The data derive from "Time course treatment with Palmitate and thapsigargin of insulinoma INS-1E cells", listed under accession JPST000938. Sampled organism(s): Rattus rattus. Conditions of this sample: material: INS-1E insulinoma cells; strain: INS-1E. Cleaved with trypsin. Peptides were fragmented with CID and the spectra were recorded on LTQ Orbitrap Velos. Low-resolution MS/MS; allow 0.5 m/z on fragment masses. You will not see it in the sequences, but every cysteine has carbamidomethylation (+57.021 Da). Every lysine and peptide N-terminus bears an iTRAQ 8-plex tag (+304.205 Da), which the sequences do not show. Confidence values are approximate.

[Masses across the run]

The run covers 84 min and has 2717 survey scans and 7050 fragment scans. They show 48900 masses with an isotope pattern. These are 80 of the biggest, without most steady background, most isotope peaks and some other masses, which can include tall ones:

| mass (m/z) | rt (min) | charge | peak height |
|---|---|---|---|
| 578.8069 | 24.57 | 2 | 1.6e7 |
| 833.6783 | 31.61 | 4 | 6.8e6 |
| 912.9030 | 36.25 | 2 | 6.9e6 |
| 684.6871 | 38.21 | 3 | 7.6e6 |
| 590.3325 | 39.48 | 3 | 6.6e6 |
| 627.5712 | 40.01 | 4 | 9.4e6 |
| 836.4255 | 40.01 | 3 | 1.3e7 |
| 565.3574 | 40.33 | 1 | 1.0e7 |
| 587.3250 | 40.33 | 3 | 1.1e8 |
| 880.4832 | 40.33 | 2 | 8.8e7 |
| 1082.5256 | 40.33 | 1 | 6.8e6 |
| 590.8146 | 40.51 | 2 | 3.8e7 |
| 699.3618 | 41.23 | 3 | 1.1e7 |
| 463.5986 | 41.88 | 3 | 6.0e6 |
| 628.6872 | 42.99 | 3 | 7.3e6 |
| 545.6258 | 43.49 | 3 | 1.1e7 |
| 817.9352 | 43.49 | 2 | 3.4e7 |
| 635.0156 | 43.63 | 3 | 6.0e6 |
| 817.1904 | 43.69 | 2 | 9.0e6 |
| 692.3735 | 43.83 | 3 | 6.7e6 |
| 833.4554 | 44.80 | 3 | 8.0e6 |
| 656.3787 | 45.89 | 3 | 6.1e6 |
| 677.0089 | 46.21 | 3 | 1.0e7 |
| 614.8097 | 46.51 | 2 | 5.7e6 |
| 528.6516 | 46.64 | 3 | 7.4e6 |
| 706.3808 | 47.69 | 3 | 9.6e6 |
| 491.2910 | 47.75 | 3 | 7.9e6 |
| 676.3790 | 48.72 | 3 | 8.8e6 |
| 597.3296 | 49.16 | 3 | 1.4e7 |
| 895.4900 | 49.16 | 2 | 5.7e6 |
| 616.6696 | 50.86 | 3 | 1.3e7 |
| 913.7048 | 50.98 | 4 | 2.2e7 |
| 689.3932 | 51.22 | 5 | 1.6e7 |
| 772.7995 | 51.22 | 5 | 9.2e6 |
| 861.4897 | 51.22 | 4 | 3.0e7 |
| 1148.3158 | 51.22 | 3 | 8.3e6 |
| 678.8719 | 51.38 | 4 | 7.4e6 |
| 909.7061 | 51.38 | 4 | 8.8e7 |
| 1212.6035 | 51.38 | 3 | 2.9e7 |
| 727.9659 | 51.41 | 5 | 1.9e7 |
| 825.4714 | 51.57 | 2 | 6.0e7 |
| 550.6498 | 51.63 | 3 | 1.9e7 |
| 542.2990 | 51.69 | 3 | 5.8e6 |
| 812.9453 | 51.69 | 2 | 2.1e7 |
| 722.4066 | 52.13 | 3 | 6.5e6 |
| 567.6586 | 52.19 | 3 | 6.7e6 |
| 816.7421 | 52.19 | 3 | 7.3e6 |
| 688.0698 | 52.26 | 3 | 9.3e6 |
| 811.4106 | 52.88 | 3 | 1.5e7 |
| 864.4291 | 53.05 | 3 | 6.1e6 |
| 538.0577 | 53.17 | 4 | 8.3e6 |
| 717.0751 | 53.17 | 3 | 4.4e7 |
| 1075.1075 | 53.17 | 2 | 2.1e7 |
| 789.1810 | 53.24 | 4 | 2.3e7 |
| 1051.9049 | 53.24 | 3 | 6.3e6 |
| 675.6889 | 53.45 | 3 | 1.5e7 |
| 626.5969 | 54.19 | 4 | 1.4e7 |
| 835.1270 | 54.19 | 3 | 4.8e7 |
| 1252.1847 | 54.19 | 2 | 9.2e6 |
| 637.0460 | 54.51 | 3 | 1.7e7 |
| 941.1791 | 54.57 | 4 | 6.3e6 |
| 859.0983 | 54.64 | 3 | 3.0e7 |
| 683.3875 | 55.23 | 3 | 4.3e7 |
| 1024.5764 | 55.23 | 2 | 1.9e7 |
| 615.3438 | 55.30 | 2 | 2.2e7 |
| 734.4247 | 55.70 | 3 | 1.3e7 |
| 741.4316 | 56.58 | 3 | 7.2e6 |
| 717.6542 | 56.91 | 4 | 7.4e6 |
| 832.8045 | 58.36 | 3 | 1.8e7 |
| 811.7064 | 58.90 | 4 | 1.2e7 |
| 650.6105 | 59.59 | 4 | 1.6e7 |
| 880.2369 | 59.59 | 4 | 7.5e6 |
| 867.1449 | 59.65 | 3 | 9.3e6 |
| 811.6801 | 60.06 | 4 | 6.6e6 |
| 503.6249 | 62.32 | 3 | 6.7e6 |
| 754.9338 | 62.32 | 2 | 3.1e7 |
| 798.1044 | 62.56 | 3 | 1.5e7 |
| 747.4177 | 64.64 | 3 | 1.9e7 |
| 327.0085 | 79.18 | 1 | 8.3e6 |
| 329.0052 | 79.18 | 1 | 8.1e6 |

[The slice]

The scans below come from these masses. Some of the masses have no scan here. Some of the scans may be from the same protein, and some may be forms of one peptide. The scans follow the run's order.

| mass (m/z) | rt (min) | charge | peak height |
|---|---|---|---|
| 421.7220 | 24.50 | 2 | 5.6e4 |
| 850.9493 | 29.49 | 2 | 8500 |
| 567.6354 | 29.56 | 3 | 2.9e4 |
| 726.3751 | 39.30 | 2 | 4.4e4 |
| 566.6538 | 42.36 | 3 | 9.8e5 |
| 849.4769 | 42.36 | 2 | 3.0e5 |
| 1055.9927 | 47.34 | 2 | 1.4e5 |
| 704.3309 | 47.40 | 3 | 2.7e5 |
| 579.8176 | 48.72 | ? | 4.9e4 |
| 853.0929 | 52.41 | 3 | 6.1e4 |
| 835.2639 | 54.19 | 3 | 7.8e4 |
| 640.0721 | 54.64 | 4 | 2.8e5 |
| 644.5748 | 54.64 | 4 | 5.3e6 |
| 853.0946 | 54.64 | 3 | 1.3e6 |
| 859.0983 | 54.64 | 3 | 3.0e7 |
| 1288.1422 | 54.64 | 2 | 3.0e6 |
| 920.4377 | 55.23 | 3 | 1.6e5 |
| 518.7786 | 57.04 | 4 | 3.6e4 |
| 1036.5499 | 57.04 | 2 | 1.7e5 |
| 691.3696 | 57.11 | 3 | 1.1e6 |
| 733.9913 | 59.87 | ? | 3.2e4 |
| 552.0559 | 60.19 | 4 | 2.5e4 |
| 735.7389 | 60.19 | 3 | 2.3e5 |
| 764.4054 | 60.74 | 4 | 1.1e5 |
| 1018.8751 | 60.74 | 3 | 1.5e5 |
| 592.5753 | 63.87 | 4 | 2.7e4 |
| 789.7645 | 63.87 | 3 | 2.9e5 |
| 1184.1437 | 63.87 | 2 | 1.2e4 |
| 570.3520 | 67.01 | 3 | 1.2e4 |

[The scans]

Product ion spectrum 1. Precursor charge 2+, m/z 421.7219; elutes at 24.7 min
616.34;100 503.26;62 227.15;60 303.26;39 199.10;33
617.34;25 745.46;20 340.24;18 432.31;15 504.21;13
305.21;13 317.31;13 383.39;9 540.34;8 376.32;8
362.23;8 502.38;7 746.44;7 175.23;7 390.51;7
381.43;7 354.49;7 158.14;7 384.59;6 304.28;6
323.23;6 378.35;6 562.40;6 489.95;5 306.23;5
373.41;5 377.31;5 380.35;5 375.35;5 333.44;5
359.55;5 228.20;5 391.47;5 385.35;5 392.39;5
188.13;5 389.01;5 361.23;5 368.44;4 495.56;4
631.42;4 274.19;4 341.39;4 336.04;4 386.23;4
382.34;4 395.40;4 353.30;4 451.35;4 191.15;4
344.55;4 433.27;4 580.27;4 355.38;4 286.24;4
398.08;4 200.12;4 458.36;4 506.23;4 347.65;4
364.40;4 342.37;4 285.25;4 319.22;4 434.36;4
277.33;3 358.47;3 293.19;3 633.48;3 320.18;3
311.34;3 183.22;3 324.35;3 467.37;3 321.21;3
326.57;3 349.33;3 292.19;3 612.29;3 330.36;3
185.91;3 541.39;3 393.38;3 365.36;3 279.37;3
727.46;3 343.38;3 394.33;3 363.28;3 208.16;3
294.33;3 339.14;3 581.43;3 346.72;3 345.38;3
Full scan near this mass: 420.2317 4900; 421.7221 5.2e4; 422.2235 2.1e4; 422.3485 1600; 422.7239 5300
Best candidate: none found

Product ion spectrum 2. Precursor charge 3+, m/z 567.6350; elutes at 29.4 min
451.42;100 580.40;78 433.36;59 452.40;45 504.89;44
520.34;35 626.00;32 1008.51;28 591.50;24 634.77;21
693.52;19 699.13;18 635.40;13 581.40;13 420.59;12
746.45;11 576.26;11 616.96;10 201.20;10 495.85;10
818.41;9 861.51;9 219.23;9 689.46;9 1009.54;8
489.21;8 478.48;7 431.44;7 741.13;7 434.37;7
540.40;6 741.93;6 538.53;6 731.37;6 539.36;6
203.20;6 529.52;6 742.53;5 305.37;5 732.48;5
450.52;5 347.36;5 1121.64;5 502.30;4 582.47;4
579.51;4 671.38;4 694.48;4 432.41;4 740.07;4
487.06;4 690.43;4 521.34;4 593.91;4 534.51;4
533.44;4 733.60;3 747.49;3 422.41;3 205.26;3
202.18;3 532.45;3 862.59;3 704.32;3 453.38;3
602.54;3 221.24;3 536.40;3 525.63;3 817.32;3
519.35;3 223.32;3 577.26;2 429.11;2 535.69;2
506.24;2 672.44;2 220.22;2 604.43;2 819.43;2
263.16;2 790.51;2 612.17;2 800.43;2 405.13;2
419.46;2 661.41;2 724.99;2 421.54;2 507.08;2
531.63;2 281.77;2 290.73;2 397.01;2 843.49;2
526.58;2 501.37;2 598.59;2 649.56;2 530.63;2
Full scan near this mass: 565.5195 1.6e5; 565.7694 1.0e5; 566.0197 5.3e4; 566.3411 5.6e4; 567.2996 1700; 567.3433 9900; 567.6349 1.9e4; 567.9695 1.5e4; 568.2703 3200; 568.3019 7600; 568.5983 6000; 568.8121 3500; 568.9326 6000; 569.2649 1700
Best candidate: QSPEDM(ox)LEK, confident
Marked peaks:
| m/z | ion |
|---|---|
| 451.42 | y1 +K |
| 580.40 | y2 +E |
| 693.52 | y3 +L |
| 420.59 | y4++ +M(ox) |
| 591.50 | y7++ +PED |
| 634.77 | y8++ +S |
| 433.36 | b1 +Q |
| 520.34 | b2 +S |
| 746.45 | b4 +PE |
| 861.51 | b5 +D |
| 1008.51 | b6 +M(ox) |
| 504.89 | b6++ |
| 1121.64 | b7 +L |
| 626.00 | b8++ +E |
| 502.30 | b2-H2O |
| 495.85 | b6-H2O++ |
| 616.96 | b8-H2O++ |
| 521.34 | b2 isotope |
| 581.40 | y2 isotope |
| 694.48 | y3 isotope |
| 747.49 | b4 isotope |
| 862.59 | b5 isotope |
| 1009.54 | b6 isotope |

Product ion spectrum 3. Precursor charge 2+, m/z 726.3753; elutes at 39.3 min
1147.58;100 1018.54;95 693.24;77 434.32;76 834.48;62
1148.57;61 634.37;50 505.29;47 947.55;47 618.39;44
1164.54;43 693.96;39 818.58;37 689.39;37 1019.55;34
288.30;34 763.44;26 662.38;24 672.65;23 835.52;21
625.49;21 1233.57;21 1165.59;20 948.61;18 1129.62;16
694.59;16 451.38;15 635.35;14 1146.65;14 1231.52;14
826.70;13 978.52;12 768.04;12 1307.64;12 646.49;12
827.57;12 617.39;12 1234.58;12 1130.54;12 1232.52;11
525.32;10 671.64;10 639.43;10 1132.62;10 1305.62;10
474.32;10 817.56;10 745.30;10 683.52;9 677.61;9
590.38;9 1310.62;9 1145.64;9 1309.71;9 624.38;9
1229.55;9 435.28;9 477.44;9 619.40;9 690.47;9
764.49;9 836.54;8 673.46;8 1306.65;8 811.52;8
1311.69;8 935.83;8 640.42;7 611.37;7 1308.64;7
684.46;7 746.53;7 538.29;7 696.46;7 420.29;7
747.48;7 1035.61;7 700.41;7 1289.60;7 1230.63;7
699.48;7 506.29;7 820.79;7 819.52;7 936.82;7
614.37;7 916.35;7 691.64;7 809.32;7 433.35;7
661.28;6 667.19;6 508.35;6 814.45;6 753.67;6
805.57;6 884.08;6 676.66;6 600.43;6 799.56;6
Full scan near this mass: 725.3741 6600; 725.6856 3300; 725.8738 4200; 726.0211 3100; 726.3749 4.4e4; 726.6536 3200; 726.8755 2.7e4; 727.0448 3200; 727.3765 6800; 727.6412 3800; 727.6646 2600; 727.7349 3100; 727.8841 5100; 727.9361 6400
Best candidate: EALAECGELR, confident
Marked peaks:
| m/z | ion |
|---|---|
| 288.30 | y2 +LR |
| 474.32 | y4 +GE |
| 634.37 | y5 +C |
| 763.44 | y6 +E |
| 834.48 | y7 +A |
| 947.55 | y8 +L |
| 1018.54 | y9 +A |
| 434.32 | b1 +E |
| 505.29 | b2 +A |
| 618.39 | b3 +L |
| 689.39 | b4 +A |
| 818.58 | b5 +E |
| 978.52 | b6 +C |
| 1035.61 | b7 +G |
| 1164.54 | b8 +E |
| 600.43 | b3-H2O |
| 1146.65 | b8-H2O |
| 477.44 | a2 |
| 590.38 | a3 |
| 435.28 | b1 isotope |
| 506.29 | b2 isotope |
| 619.40 | b3 isotope |
| 635.35 | y5 isotope |
| 690.47 | b4 isotope |
| 764.49 | y6 isotope |
| 819.52 | b5 isotope |
| 835.52 | y7 isotope |
| 948.61 | y8 isotope |
| 1019.55 | y9 isotope |
| 1165.59 | b8 isotope |

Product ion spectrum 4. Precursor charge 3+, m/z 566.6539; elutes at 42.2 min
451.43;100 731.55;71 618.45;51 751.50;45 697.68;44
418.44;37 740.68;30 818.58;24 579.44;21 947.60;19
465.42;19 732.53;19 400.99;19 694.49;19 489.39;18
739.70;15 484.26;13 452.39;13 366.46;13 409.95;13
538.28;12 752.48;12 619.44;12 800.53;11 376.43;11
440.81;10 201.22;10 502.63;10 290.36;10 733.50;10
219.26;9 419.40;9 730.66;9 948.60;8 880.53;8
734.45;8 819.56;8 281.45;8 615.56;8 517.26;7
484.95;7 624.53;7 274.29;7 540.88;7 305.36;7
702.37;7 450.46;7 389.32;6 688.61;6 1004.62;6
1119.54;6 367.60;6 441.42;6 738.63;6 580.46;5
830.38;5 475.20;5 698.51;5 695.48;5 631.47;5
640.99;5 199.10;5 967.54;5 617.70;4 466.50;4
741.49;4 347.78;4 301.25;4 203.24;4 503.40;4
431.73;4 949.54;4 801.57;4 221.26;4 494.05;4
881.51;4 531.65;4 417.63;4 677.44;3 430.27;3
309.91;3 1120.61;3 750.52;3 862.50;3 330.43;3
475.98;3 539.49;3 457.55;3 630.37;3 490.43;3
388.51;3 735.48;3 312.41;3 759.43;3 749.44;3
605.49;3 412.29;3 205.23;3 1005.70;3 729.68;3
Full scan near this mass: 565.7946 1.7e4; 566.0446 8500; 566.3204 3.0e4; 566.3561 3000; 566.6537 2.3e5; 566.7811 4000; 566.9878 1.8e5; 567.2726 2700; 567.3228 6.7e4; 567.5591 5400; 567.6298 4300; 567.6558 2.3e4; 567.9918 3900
Best candidate: IAELSEGDQK, confident
Marked peaks:
| m/z | ion |
|---|---|
| 451.43 | y1 +K |
| 579.44 | y2 +Q |
| 290.36 | y2++ |
| 694.49 | y3 +D |
| 751.50 | y4 +G |
| 376.43 | y4++ |
| 880.53 | y5 +E |
| 440.81 | y5++ |
| 967.54 | y6 +S |
| 484.26 | y6++ |
| 540.88 | y7++ +L |
| 605.49 | y8++ +E |
| 640.99 | y9++ +A |
| 418.44 | b1 +I |
| 489.39 | b2 +A |
| 618.45 | b3 +E |
| 731.55 | b4 +L |
| 366.46 | b4++ |
| 818.58 | b5 +S |
| 409.95 | b5++ |
| 947.60 | b6 +E |
| 1004.62 | b7 +G |
| 677.44 | y3-NH3 |
| 800.53 | b5-H2O |
| 400.99 | b5-H2O++ |
| 465.42 | b6-H2O++ |
| 419.40 | b1 isotope |
| 452.39 | y1 isotope |
| 490.43 | b2 isotope |
| 580.46 | y2 isotope |
| 619.44 | b3 isotope |
| 695.48 | y3 isotope |
| 732.53 | b4 isotope |
| 752.48 | y4 isotope |
| 801.57 | b5-H2O isotope |
| 819.56 | b5 isotope |
| 881.51 | y5 isotope |
| 948.60 | b6 isotope |
| 1005.70 | b7 isotope |

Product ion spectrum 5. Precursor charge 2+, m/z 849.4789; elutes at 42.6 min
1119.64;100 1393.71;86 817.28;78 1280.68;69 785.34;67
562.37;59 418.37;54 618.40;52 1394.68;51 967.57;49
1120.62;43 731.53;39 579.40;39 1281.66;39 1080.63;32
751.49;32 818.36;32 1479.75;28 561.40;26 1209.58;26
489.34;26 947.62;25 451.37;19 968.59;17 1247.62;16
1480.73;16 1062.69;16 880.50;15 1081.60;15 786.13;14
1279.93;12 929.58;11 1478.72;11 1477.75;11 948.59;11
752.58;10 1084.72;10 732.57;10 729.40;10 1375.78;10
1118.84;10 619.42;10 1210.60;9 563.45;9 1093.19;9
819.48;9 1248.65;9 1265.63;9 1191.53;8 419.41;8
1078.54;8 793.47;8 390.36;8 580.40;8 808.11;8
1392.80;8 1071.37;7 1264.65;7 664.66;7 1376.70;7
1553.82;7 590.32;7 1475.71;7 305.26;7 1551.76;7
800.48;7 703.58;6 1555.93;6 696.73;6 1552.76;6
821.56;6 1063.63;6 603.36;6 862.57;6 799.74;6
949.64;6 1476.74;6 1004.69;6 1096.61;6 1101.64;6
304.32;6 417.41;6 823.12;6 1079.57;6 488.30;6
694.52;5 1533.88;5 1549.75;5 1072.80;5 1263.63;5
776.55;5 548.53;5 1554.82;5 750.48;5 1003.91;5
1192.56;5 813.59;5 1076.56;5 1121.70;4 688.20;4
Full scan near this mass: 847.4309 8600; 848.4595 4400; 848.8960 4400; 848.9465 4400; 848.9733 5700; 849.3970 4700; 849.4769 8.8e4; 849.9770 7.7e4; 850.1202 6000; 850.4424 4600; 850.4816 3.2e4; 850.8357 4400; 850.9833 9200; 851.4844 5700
Same neutral mass as scan 4, in a different charge state and at about the same time. Recurring here: scan 4's b6, b7, y1, y2, y3, y4, y5 and y6.
Best candidate: IAELSEGDQK, confident
Marked peaks:
| m/z | ion |
|---|---|
| 451.37 | y1 +K |
| 579.40 | y2 +Q |
| 694.52 | y3 +D |
| 751.49 | y4 +G |
| 880.50 | y5 +E |
| 967.57 | y6 +S |
| 1080.63 | y7 +L |
| 1209.58 | y8 +E |
| 1280.68 | y9 +A |
| 418.37 | b1 +I |
| 489.34 | b2 +A |
| 618.40 | b3 +E |
| 731.53 | b4 +L |
| 947.62 | b6 +SE |
| 1004.69 | b7 +G |
| 1119.64 | b8 +D |
| 1247.62 | b9 +Q |
| 561.40 | y2-H2O |
| 562.37 | y2-NH3 |
| 862.57 | y5-H2O |
| 1062.69 | y7-H2O |
| 1263.63 | y9-NH3 |
| 800.48 | b5-H2O |
| 929.58 | b6-H2O |
| 1101.64 | b8-H2O |
| 390.36 | a1 |
| 590.32 | a3 |
| 703.58 | a4 |
| 419.41 | b1 isotope |
| 563.45 | y2-NH3 isotope |
| 580.40 | y2 isotope |
| 619.42 | b3 isotope |
| 732.57 | b4 isotope |
| 752.58 | y4 isotope |
| 948.59 | b6 isotope |
| 968.59 | y6 isotope |
| 1081.60 | y7 isotope |
| 1120.62 | b8 isotope |
| 1210.60 | y8 isotope |
| 1248.65 | b9 isotope |
| 1281.66 | y9 isotope |

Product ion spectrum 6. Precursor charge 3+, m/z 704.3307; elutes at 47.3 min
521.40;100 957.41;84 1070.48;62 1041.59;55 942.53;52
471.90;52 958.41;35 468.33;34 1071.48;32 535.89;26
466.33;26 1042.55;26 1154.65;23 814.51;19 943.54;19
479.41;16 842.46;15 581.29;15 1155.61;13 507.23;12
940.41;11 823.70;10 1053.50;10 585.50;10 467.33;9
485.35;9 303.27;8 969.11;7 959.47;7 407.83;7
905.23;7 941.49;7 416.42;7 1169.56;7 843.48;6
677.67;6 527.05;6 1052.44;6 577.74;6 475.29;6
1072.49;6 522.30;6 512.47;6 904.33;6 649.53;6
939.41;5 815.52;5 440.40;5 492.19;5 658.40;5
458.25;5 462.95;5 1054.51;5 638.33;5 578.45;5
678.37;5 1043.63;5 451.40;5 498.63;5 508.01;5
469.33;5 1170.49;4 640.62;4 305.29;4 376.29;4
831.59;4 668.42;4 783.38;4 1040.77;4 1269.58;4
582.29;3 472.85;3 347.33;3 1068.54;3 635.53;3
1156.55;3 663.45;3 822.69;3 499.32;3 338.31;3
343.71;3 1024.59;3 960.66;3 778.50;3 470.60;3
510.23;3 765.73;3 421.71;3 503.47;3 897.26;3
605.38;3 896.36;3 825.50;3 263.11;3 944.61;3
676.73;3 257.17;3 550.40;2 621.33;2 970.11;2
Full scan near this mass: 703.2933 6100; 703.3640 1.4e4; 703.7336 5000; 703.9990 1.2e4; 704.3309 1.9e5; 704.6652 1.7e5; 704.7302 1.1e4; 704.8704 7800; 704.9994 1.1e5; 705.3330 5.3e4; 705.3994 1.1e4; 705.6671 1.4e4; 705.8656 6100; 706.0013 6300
Best candidate: YW(diox)QQVIDM(ox)NDYQR, probable
Marked peaks:
| m/z | ion |
|---|---|
| 303.27 | y2 +QR |
| 466.33 | y3 +Y |
| 581.29 | y4 +D |
| 842.46 | y6 +M(ox)N |
| 421.71 | y6++ |
| 957.41 | y7 +D |
| 479.41 | y7++ |
| 1070.48 | y8 +I |
| 535.89 | y8++ |
| 1169.56 | y9 +V |
| 585.50 | y9++ |
| 468.33 | b1 +Y |
| 942.53 | b4 +W(diox)QQ |
| 471.90 | b4++ |
| 1041.59 | b5 +V |
| 521.40 | b5++ |
| 1154.65 | b6 +I |
| 823.70 | b10++ |
| 678.37 | y5-NH3 |
| 940.41 | y7-NH3 |
| 1053.50 | y8-NH3 |
| 668.42 | b2-H2O |
| 1024.59 | b5-NH3 |
| 658.40 | a2 |
| 814.51 | b3 or b10-H2O++ |
| 467.33 | y3 isotope |
| 469.33 | b1 isotope |
| 582.29 | y4 isotope |
| 843.48 | y6 isotope |
| 941.49 | y7-NH3 isotope |
| 943.54 | b4 isotope |
| 958.41 | y7 isotope |
| 1042.55 | b5 isotope |
| 1054.51 | y8-NH3 isotope |
| 1071.48 | y8 isotope |
| 1155.61 | b6 isotope |
| 1170.49 | y9 isotope |

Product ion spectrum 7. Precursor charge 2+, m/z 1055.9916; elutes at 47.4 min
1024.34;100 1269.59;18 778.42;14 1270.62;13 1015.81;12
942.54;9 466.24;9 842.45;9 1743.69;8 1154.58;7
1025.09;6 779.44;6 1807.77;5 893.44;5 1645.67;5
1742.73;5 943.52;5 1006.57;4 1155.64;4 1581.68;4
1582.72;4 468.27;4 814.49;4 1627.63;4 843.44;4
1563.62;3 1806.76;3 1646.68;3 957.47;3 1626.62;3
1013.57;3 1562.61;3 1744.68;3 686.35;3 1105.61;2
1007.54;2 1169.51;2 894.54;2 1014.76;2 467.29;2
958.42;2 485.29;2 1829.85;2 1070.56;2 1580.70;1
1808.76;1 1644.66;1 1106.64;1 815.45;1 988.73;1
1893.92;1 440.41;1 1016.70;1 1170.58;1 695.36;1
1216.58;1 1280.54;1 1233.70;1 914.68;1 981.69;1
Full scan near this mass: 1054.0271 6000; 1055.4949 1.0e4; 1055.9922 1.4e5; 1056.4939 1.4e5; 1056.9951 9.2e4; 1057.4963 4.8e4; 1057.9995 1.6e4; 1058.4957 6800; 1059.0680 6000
Same neutral mass as scan 6, in a different charge state and at about the same time. Shared peaks include scan 6's b1, b4, b6, y3, y6, y7 and y9.
Best candidate: YW(diox)QQVIDM(ox)NDYQR, probable
Marked peaks:
| m/z | ion |
|---|---|
| 466.24 | y3 +YQR |
| 695.36 | y5 +ND |
| 842.45 | y6 +M(ox) |
| 957.47 | y7 +D |
| 1169.51 | y9 +VI |
| 468.27 | b1 +Y |
| 686.35 | b2 +W(diox) |
| 814.49 | b3 +Q |
| 942.54 | b4 +Q |
| 1154.58 | b6 +VI |
| 1269.59 | b7 +D |
| 1645.67 | b10 +M(ox)ND |
| 1626.62 | y12-NH3 |
| 1024.34 | b5-NH3 |
| 1627.63 | b10-H2O |
| 1013.57 | a5 |
| 467.29 | y3 isotope |
| 815.45 | b3 isotope |
| 843.44 | y6 isotope |
| 943.52 | b4 isotope |
| 958.42 | y7 isotope |
| 1155.64 | b6 isotope |
| 1170.58 | y9 isotope |
| 1270.62 | b7 isotope |
| 1646.68 | b10 isotope |

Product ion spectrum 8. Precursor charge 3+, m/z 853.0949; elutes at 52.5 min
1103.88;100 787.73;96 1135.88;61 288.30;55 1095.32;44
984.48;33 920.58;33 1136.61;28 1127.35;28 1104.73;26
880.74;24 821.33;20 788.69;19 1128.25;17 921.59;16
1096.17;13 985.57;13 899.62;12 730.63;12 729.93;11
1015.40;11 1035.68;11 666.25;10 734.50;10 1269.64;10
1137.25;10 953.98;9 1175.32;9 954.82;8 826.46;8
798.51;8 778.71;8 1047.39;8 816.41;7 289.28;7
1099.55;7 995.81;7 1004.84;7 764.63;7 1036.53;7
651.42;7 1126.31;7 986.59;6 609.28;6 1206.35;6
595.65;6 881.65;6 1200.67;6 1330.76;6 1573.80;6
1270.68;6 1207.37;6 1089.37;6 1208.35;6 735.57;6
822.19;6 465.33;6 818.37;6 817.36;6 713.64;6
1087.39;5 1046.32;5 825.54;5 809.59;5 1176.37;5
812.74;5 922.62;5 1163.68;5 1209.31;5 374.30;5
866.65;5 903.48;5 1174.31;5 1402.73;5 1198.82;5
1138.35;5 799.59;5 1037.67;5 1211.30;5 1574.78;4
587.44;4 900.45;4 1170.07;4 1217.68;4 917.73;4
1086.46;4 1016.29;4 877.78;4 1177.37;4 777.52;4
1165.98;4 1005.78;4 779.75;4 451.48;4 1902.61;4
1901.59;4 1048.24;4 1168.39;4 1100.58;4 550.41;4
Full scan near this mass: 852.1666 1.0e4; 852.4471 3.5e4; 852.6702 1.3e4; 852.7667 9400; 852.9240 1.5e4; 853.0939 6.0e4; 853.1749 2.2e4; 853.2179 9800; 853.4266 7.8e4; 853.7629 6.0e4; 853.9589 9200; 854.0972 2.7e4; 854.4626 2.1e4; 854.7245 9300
Best candidate: CSVIRDS(-h2o)LLQDGEFTM(ox)DLR, likely; CSVIRD(-h2o)SLLQDGEFTM(ox)DLR, unlikely
Localization is not certain.
Marked peaks under the best match:
| m/z | ion |
|---|---|
| 288.30 | y2 +LR |
| 798.51 | y6 |
| 984.48 | y8 +GE |
| 1099.55 | y9 +D |
| 465.33 | b1 +C |
| 764.63 | b4 +SVI |
| 920.58 | b5 +R |
| 1035.68 | b6 +D |
| 1217.68 | b8 +S(-h2o)L |
| 1330.76 | b9 +L |
| 666.25 | b9++ |
| 729.93 | b10++ +Q |
| 787.73 | b11++ +D |
| 880.74 | b13++ +GE |
| 1135.88 | b17++ |
| 1200.67 | b8-NH3 |
| 953.98 | y16++ or b14++ |
| 799.59 | y6 isotope |
| 921.59 | b5 isotope |
| 985.57 | y8 isotope |
| 1036.53 | b6 isotope |
| 1100.58 | y9 isotope |

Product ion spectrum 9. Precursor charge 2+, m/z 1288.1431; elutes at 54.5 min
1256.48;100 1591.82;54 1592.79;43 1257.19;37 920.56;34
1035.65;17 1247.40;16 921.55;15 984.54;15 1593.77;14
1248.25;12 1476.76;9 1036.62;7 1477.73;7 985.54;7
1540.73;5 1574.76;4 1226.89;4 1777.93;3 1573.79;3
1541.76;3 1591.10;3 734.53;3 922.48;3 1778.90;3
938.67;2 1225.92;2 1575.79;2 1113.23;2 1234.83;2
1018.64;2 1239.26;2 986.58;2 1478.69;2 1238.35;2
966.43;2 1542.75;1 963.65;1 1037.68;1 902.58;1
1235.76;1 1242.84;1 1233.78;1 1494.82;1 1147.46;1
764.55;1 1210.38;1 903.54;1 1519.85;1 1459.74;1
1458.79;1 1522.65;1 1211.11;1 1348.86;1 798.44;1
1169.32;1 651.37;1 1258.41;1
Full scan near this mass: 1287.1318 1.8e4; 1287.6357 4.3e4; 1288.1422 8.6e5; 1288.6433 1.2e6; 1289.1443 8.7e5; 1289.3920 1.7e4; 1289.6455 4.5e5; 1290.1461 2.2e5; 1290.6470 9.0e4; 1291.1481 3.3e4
Best candidate: CSVIRDSLLQDGEFTM(ox)DLR, confident
Marked peaks:
| m/z | ion |
|---|---|
| 798.44 | y6 |
| 984.54 | y8 +GE |
| 1540.73 | y13 |
| 920.56 | b5 |
| 1035.65 | b6 +D |
| 1476.76 | b10 |
| 1591.82 | b11 +D |
| 1777.93 | b13 +GE |
| 1573.79 | b11-H2O |
| 1574.76 | b11-NH3 |
| 921.55 | b5 isotope |
| 985.54 | y8 isotope |
| 1036.62 | b6 isotope |
| 1477.73 | b10 isotope |
| 1541.76 | y13 isotope |
| 1575.79 | b11-NH3 isotope |
| 1592.79 | b11 isotope |
| 1778.90 | b13 isotope |

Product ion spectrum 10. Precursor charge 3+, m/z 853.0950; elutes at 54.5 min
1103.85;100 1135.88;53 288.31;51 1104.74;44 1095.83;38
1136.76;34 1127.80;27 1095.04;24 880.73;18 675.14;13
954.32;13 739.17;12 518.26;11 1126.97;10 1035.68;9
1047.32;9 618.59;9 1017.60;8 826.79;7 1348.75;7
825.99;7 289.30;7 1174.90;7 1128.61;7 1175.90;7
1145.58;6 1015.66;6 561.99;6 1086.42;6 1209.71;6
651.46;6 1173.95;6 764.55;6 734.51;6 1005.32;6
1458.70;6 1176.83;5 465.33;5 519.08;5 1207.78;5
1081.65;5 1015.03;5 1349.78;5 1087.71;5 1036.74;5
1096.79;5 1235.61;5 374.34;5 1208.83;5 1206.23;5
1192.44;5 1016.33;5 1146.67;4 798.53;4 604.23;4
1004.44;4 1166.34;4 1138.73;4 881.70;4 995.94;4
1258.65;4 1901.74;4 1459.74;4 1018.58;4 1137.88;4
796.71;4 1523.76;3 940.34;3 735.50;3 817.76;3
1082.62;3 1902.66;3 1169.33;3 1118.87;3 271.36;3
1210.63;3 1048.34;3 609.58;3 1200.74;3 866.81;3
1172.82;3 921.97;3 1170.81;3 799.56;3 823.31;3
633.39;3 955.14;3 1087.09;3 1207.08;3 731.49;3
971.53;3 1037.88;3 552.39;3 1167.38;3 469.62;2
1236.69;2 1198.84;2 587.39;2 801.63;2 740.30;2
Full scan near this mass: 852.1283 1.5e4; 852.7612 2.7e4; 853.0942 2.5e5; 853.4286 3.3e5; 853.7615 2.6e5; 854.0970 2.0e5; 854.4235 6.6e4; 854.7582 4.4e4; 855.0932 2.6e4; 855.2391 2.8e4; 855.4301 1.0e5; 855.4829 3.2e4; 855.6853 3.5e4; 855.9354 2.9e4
Best candidate: CSVIRDSLLQD(-h2o)GEFTM(ox)DLR, possible; CSVIRDSLLQDGE(-h2o)FTM(ox)DLR, possible
Localization is not certain.
Marked peaks under the best match:
| m/z | ion |
|---|---|
| 288.31 | y2 +LR |
| 798.53 | y6 |
| 1081.65 | y9 +D(-h2o)GE |
| 1209.71 | y10 +Q |
| 1047.32 | y18++ |
| 465.33 | b1 +C |
| 552.39 | b2 +S |
| 764.55 | b4 +VI |
| 1035.68 | b6 +RD |
| 518.26 | b6++ |
| 1235.61 | b8 +SL |
| 618.59 | b8++ |
| 1348.75 | b9 +L |
| 675.14 | b9++ |
| 739.17 | b10++ +Q |
| 880.73 | b13++ +D(-h2o)GE |
| 1135.88 | b17++ |
| 1017.60 | b6-H2O |
| 954.32 | y16++ or b14++ |
| 1126.97 | b17-H2O++ or b17-NH3++ |
| 799.56 | y6 isotope |
| 1036.74 | b6 isotope |
| 1082.62 | y9 isotope |
| 1210.63 | y10 isotope |
| 1236.69 | b8 isotope |
| 1349.78 | b9 isotope |

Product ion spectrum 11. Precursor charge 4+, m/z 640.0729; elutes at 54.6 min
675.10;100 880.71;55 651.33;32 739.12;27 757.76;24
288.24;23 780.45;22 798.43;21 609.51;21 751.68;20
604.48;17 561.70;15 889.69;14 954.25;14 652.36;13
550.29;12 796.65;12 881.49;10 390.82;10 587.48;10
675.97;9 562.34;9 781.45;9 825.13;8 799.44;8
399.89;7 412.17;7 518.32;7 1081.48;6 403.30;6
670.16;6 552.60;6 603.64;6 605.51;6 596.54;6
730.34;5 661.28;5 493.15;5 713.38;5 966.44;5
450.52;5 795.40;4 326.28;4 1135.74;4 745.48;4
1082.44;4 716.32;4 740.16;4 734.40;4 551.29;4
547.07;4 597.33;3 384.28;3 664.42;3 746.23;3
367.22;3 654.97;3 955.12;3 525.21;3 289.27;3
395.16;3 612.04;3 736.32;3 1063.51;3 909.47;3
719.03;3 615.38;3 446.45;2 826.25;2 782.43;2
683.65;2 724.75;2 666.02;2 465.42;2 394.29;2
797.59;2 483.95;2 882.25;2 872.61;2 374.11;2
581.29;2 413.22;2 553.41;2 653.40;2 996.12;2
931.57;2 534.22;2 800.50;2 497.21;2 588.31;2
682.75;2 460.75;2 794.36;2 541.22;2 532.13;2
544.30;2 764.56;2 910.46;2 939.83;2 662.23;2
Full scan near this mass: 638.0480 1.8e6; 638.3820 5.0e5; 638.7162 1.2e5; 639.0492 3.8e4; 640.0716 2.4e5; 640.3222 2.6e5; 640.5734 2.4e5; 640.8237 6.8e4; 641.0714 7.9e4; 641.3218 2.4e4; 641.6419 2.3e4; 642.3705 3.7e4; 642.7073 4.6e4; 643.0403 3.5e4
Best candidate: CSVIRDSLLQDGE(-h2o)FTM(ox)DLR, possible; CSVIRDSLLQDGEFT(-h2o)M(ox)DLR, unlikely; CSVIRDSLLQDGEFTM(ox)D(-h2o)LR, unlikely
Localization is not certain.
Marked peaks under the best match:
| m/z | ion |
|---|---|
| 288.24 | y2 +LR |
| 403.30 | y3 +D |
| 550.29 | y4 +M(ox) |
| 798.43 | y6 +FT |
| 909.47 | y7 +E(-h2o) |
| 966.44 | y8 +G |
| 1081.48 | y9 +D |
| 561.70 | b7++ |
| 675.10 | b9++ +LL |
| 739.12 | b10++ +Q |
| 796.65 | b11++ +D |
| 825.13 | b12++ +G |
| 880.71 | b13++ +E(-h2o) |
| 780.45 | y6-H2O |
| 651.33 | y5 or b3 |
| 954.25 | b14++ or y16++ |
| 551.29 | y4 isotope |
| 781.45 | y6-H2O isotope |
| 799.44 | y6 isotope |
| 910.46 | y7 isotope |
| 1082.44 | y9 isotope |

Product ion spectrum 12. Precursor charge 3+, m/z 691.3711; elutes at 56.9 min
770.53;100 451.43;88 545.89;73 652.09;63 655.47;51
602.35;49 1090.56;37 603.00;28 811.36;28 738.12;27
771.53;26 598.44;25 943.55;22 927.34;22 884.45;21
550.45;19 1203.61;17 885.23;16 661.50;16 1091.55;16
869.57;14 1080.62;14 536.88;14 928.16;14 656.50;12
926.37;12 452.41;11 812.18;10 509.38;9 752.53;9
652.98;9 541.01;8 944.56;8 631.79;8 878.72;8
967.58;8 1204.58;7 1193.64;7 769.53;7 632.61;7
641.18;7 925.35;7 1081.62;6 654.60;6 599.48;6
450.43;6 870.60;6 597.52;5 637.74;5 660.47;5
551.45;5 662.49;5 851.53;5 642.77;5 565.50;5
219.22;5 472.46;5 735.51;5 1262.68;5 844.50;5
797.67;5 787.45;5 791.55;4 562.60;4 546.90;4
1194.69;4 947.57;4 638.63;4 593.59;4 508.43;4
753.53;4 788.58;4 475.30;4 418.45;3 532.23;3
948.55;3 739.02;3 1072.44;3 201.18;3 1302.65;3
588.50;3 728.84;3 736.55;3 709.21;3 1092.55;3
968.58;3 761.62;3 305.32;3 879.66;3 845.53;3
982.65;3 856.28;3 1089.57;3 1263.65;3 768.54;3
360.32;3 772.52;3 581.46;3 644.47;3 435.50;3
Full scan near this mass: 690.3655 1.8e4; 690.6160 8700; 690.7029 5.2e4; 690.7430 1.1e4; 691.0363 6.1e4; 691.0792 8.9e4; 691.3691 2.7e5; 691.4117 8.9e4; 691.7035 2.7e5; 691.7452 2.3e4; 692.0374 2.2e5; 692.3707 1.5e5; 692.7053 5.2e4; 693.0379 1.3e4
Best candidate: GFYDGVM(ox)LVDGFK, confident
Marked peaks:
| m/z | ion |
|---|---|
| 451.43 | y1 +K |
| 598.44 | y2 +F |
| 655.47 | y3 +G |
| 770.53 | y4 +D |
| 869.57 | y5 +V |
| 982.65 | y6 +L |
| 565.50 | y7++ +M(ox) |
| 509.38 | b2 +GF |
| 787.45 | b4 +YD |
| 844.50 | b5 +G |
| 943.55 | b6 +V |
| 1090.56 | b7 +M(ox) |
| 545.89 | b7++ |
| 1203.61 | b8 +L |
| 602.35 | b8++ |
| 1302.65 | b9 +V |
| 652.09 | b9++ |
| 738.12 | b11++ +DG |
| 811.36 | b12++ +F |
| 581.46 | y2-NH3 |
| 752.53 | y4-H2O |
| 851.53 | y5-H2O |
| 536.88 | b7-H2O++ |
| 644.47 | a3 |
| 452.41 | y1 isotope |
| 599.48 | y2 isotope |
| 656.50 | y3 isotope |
| 771.53 | y4 isotope |
| 845.53 | b5 isotope |
| 870.60 | y5 isotope |
| 944.56 | b6 isotope |
| 1091.55 | b7 isotope |
| 1204.58 | b8 isotope |

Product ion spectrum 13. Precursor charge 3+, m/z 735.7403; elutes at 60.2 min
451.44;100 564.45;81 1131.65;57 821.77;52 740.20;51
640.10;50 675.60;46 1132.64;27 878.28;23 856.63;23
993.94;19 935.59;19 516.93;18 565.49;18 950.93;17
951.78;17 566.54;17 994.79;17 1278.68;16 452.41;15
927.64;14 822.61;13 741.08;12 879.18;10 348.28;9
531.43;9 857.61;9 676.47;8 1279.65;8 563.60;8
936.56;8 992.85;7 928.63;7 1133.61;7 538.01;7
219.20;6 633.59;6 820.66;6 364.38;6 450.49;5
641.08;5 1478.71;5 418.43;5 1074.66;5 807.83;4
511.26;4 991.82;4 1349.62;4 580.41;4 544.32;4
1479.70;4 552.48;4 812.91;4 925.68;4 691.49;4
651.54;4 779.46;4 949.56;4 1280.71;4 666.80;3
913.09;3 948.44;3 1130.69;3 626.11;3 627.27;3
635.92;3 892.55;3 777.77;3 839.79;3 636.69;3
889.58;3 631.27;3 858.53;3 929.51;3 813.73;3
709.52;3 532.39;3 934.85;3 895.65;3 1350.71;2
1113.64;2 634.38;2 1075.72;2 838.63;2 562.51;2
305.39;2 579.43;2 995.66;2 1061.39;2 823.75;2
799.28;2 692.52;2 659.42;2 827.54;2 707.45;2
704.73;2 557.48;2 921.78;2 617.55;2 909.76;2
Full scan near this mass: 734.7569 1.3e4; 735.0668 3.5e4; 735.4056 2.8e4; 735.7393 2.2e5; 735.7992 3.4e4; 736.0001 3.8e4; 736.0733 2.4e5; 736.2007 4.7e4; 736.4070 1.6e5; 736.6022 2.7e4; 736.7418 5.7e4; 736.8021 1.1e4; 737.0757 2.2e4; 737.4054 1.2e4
Best candidate: LLCEDPVFAEYIK, confident
Marked peaks:
| m/z | ion |
|---|---|
| 451.44 | y1 +K |
| 564.45 | y2 +I |
| 856.63 | y4 +EY |
| 927.64 | y5 +A |
| 1074.66 | y6 +F |
| 538.01 | y6++ |
| 635.92 | y8++ +PV |
| 418.43 | b1 +L |
| 531.43 | b2 +L |
| 691.49 | b3 +C |
| 820.66 | b4 +E |
| 935.59 | b5 +D |
| 516.93 | b6++ +P |
| 1131.65 | b7 +V |
| 1278.68 | b8 +F |
| 640.10 | b8++ |
| 675.60 | b9++ +A |
| 740.20 | b10++ +E |
| 821.77 | b11++ +Y |
| 878.28 | b12++ +I |
| 709.52 | y3-H2O |
| 1113.64 | b7-H2O |
| 452.41 | y1 isotope |
| 532.39 | b2 isotope |
| 565.49 | y2 isotope |
| 692.52 | b3 isotope |
| 857.61 | y4 isotope |
| 928.63 | y5 isotope |
| 936.56 | b5 isotope |
| 1075.72 | y6 isotope |
| 1132.64 | b7 isotope |
| 1279.65 | b8 isotope |

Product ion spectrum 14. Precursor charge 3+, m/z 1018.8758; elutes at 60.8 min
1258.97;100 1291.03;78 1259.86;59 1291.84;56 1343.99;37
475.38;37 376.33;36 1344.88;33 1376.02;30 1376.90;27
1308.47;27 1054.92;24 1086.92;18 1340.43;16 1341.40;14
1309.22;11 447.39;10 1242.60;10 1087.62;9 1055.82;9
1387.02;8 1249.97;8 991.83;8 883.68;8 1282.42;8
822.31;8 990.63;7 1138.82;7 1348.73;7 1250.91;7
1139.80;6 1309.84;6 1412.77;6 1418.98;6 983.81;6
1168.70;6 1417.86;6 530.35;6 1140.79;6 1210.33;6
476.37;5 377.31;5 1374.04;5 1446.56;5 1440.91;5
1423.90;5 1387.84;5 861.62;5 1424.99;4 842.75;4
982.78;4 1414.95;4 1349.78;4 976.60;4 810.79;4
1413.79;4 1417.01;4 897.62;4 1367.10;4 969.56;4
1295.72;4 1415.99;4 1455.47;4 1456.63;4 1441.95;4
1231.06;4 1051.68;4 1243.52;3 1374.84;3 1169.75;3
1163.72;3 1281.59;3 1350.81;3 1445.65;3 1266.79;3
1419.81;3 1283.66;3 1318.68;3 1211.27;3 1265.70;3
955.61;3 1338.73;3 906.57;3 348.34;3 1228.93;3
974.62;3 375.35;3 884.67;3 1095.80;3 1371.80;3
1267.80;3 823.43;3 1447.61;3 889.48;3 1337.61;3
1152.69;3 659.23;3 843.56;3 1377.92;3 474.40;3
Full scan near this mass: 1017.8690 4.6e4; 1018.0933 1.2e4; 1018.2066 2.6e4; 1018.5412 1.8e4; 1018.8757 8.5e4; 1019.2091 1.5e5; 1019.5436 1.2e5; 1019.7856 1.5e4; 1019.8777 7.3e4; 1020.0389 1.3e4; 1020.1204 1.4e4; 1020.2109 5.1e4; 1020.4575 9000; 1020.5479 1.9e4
Best candidate: AVPPVDIVFERDM(ox)LTQTYELIER, confident
Marked peaks:
| m/z | ion |
|---|---|
| 530.35 | y4 |
| 1051.68 | y8 |
| 1152.69 | y9 +T |
| 1265.70 | y10 +L |
| 1412.77 | y11 +M(ox) |
| 1086.92 | y17++ |
| 1291.03 | y21++ |
| 1340.43 | y22++ +V |
| 376.33 | b1 +A |
| 475.38 | b2 +V |
| 883.68 | b6 |
| 1095.80 | b8 +IV |
| 1371.80 | b10 +FE |
| 1376.02 | b21++ |
| 348.34 | a1 |
| 447.39 | a2 |
| 1242.60 | b9 or y20++ |
| 377.31 | b1 isotope |
| 476.37 | b2 isotope |
| 884.67 | b6 isotope |
| 1413.79 | y11 isotope |

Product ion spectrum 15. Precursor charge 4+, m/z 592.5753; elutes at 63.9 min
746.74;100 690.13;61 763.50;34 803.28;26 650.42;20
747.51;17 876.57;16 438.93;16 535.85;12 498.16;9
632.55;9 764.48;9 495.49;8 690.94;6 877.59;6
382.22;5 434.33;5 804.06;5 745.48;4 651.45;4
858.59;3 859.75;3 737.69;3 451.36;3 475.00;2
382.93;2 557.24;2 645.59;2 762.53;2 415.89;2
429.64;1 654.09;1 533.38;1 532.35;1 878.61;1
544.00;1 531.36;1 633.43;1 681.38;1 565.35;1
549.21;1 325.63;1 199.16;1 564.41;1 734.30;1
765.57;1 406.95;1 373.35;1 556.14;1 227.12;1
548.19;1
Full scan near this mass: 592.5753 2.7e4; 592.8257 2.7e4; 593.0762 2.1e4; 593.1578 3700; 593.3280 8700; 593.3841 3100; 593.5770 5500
Best candidate: ETDLLLDDSLVSLFGNRR, confident
Marked peaks:
| m/z | ion |
|---|---|
| 632.55 | y11++ |
| 690.13 | y12++ +D |
| 746.74 | y13++ +L |
| 498.16 | y13+++ |
| 803.28 | y14++ +L |
| 535.85 | y14+++ |
| 434.33 | b1 +E |
| 650.42 | b3 +TD |
| 763.50 | b4 +L |
| 876.57 | b5 +L |
| 438.93 | b5++ |
| 495.49 | b6++ +L |
| 737.69 | y13-H2O++ |
| 858.59 | b5-H2O |
| 651.45 | b3 isotope |
| 764.48 | b4 isotope |
| 877.59 | b5 isotope |

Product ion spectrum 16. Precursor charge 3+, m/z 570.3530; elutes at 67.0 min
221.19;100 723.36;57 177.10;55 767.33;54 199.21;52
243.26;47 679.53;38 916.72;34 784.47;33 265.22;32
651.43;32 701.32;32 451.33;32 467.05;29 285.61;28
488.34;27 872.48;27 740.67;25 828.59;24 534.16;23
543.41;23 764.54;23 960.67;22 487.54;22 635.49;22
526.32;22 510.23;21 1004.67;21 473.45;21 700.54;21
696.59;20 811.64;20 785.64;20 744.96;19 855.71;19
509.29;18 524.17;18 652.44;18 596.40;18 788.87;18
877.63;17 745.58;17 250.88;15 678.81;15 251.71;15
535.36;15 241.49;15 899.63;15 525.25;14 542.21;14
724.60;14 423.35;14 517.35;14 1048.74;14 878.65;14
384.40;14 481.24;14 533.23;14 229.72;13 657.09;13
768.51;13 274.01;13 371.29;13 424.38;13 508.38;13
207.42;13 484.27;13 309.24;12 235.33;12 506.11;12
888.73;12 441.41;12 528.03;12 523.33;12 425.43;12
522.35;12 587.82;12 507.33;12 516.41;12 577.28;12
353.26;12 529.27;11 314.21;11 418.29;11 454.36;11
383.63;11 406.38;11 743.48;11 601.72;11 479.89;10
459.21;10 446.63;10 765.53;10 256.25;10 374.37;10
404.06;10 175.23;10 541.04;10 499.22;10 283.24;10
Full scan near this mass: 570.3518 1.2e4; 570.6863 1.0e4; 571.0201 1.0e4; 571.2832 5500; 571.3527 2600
Best candidate: LEASAALGALGK, unlikely
Marked peaks:
| m/z | ion |
|---|---|
| 451.33 | y1 +K |
| 508.38 | y2 +G |
| 1004.67 | y8 |
| 418.29 | b1 +L |
| 960.67 | b7 |
| 509.29 | b8++ +G |

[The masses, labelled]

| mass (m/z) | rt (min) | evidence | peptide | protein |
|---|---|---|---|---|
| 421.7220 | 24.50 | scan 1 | unknown | - |
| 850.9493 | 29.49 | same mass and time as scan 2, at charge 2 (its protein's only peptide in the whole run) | QSPEDM(ox)LEK | B3galt6 (rests on one peptide) |
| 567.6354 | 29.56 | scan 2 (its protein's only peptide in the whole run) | QSPEDM(ox)LEK | B3galt6 (rests on one peptide) |
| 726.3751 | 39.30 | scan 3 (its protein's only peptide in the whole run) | EALAECGELR | Aftph (rests on one peptide) |
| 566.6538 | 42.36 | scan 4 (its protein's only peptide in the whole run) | IAELSEGDQK | a variant or close relative of Gtpbp4 (rests on one peptide) |
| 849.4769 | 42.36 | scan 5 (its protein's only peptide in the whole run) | IAELSEGDQK | a variant or close relative of Gtpbp4 (rests on one peptide) |
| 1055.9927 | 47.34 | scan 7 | YW(diox)QQVIDM(ox)NDYQR | Ugdh |
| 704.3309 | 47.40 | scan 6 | YW(diox)QQVIDM(ox)NDYQR | Ugdh |
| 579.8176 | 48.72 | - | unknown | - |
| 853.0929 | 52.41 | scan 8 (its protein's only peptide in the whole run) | CSVIRDS(-h2o)LLQDGEFTM(ox)DLR (site uncertain) | Pfn1 (rests on one peptide) |
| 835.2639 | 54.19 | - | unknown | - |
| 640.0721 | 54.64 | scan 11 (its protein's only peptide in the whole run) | CSVIRDSLLQDGE(-h2o)FTM(ox)DLR (site uncertain) | Pfn1 (rests on one peptide) |
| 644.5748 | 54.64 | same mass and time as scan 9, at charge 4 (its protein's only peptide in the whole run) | CSVIRDSLLQDGEFTM(ox)DLR | Pfn1 (rests on one peptide) |
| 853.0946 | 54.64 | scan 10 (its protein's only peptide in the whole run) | CSVIRDSLLQD(-h2o)GEFTM(ox)DLR (site uncertain) | Pfn1 (rests on one peptide) |
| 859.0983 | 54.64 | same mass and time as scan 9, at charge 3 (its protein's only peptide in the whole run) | CSVIRDSLLQDGEFTM(ox)DLR | Pfn1 (rests on one peptide) |
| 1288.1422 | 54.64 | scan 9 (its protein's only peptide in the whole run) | CSVIRDSLLQDGEFTM(ox)DLR | Pfn1 (rests on one peptide) |
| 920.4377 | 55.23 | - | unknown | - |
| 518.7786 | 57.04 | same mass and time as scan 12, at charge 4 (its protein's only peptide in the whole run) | GFYDGVM(ox)LVDGFK | Lars1 (rests on one peptide) |
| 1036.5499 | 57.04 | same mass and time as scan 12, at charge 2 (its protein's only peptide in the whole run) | GFYDGVM(ox)LVDGFK | Lars1 (rests on one peptide) |
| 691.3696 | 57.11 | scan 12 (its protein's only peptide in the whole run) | GFYDGVM(ox)LVDGFK | Lars1 (rests on one peptide) |
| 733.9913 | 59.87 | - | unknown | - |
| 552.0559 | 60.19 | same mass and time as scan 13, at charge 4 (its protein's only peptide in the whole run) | LLCEDPVFAEYIK | Usp34 (rests on one peptide) |
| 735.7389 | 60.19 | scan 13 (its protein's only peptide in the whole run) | LLCEDPVFAEYIK | Usp34 (rests on one peptide) |
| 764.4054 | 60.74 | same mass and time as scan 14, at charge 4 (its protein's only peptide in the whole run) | AVPPVDIVFERDM(ox)LTQTYELIER | Gtf3c1 (rests on one peptide) |
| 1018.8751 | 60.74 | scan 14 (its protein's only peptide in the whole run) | AVPPVDIVFERDM(ox)LTQTYELIER | Gtf3c1 (rests on one peptide) |
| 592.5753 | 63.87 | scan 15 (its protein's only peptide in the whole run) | ETDLLLDDSLVSLFGNRR | Prdx5 (rests on one peptide) |
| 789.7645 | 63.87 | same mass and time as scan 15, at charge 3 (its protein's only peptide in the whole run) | ETDLLLDDSLVSLFGNRR | Prdx5 (rests on one peptide) |
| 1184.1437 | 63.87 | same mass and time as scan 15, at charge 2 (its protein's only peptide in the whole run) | ETDLLLDDSLVSLFGNRR | Prdx5 (rests on one peptide) |
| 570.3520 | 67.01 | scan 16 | LEASAALGALGK (only a guess) | Vars1, if the peptide is right |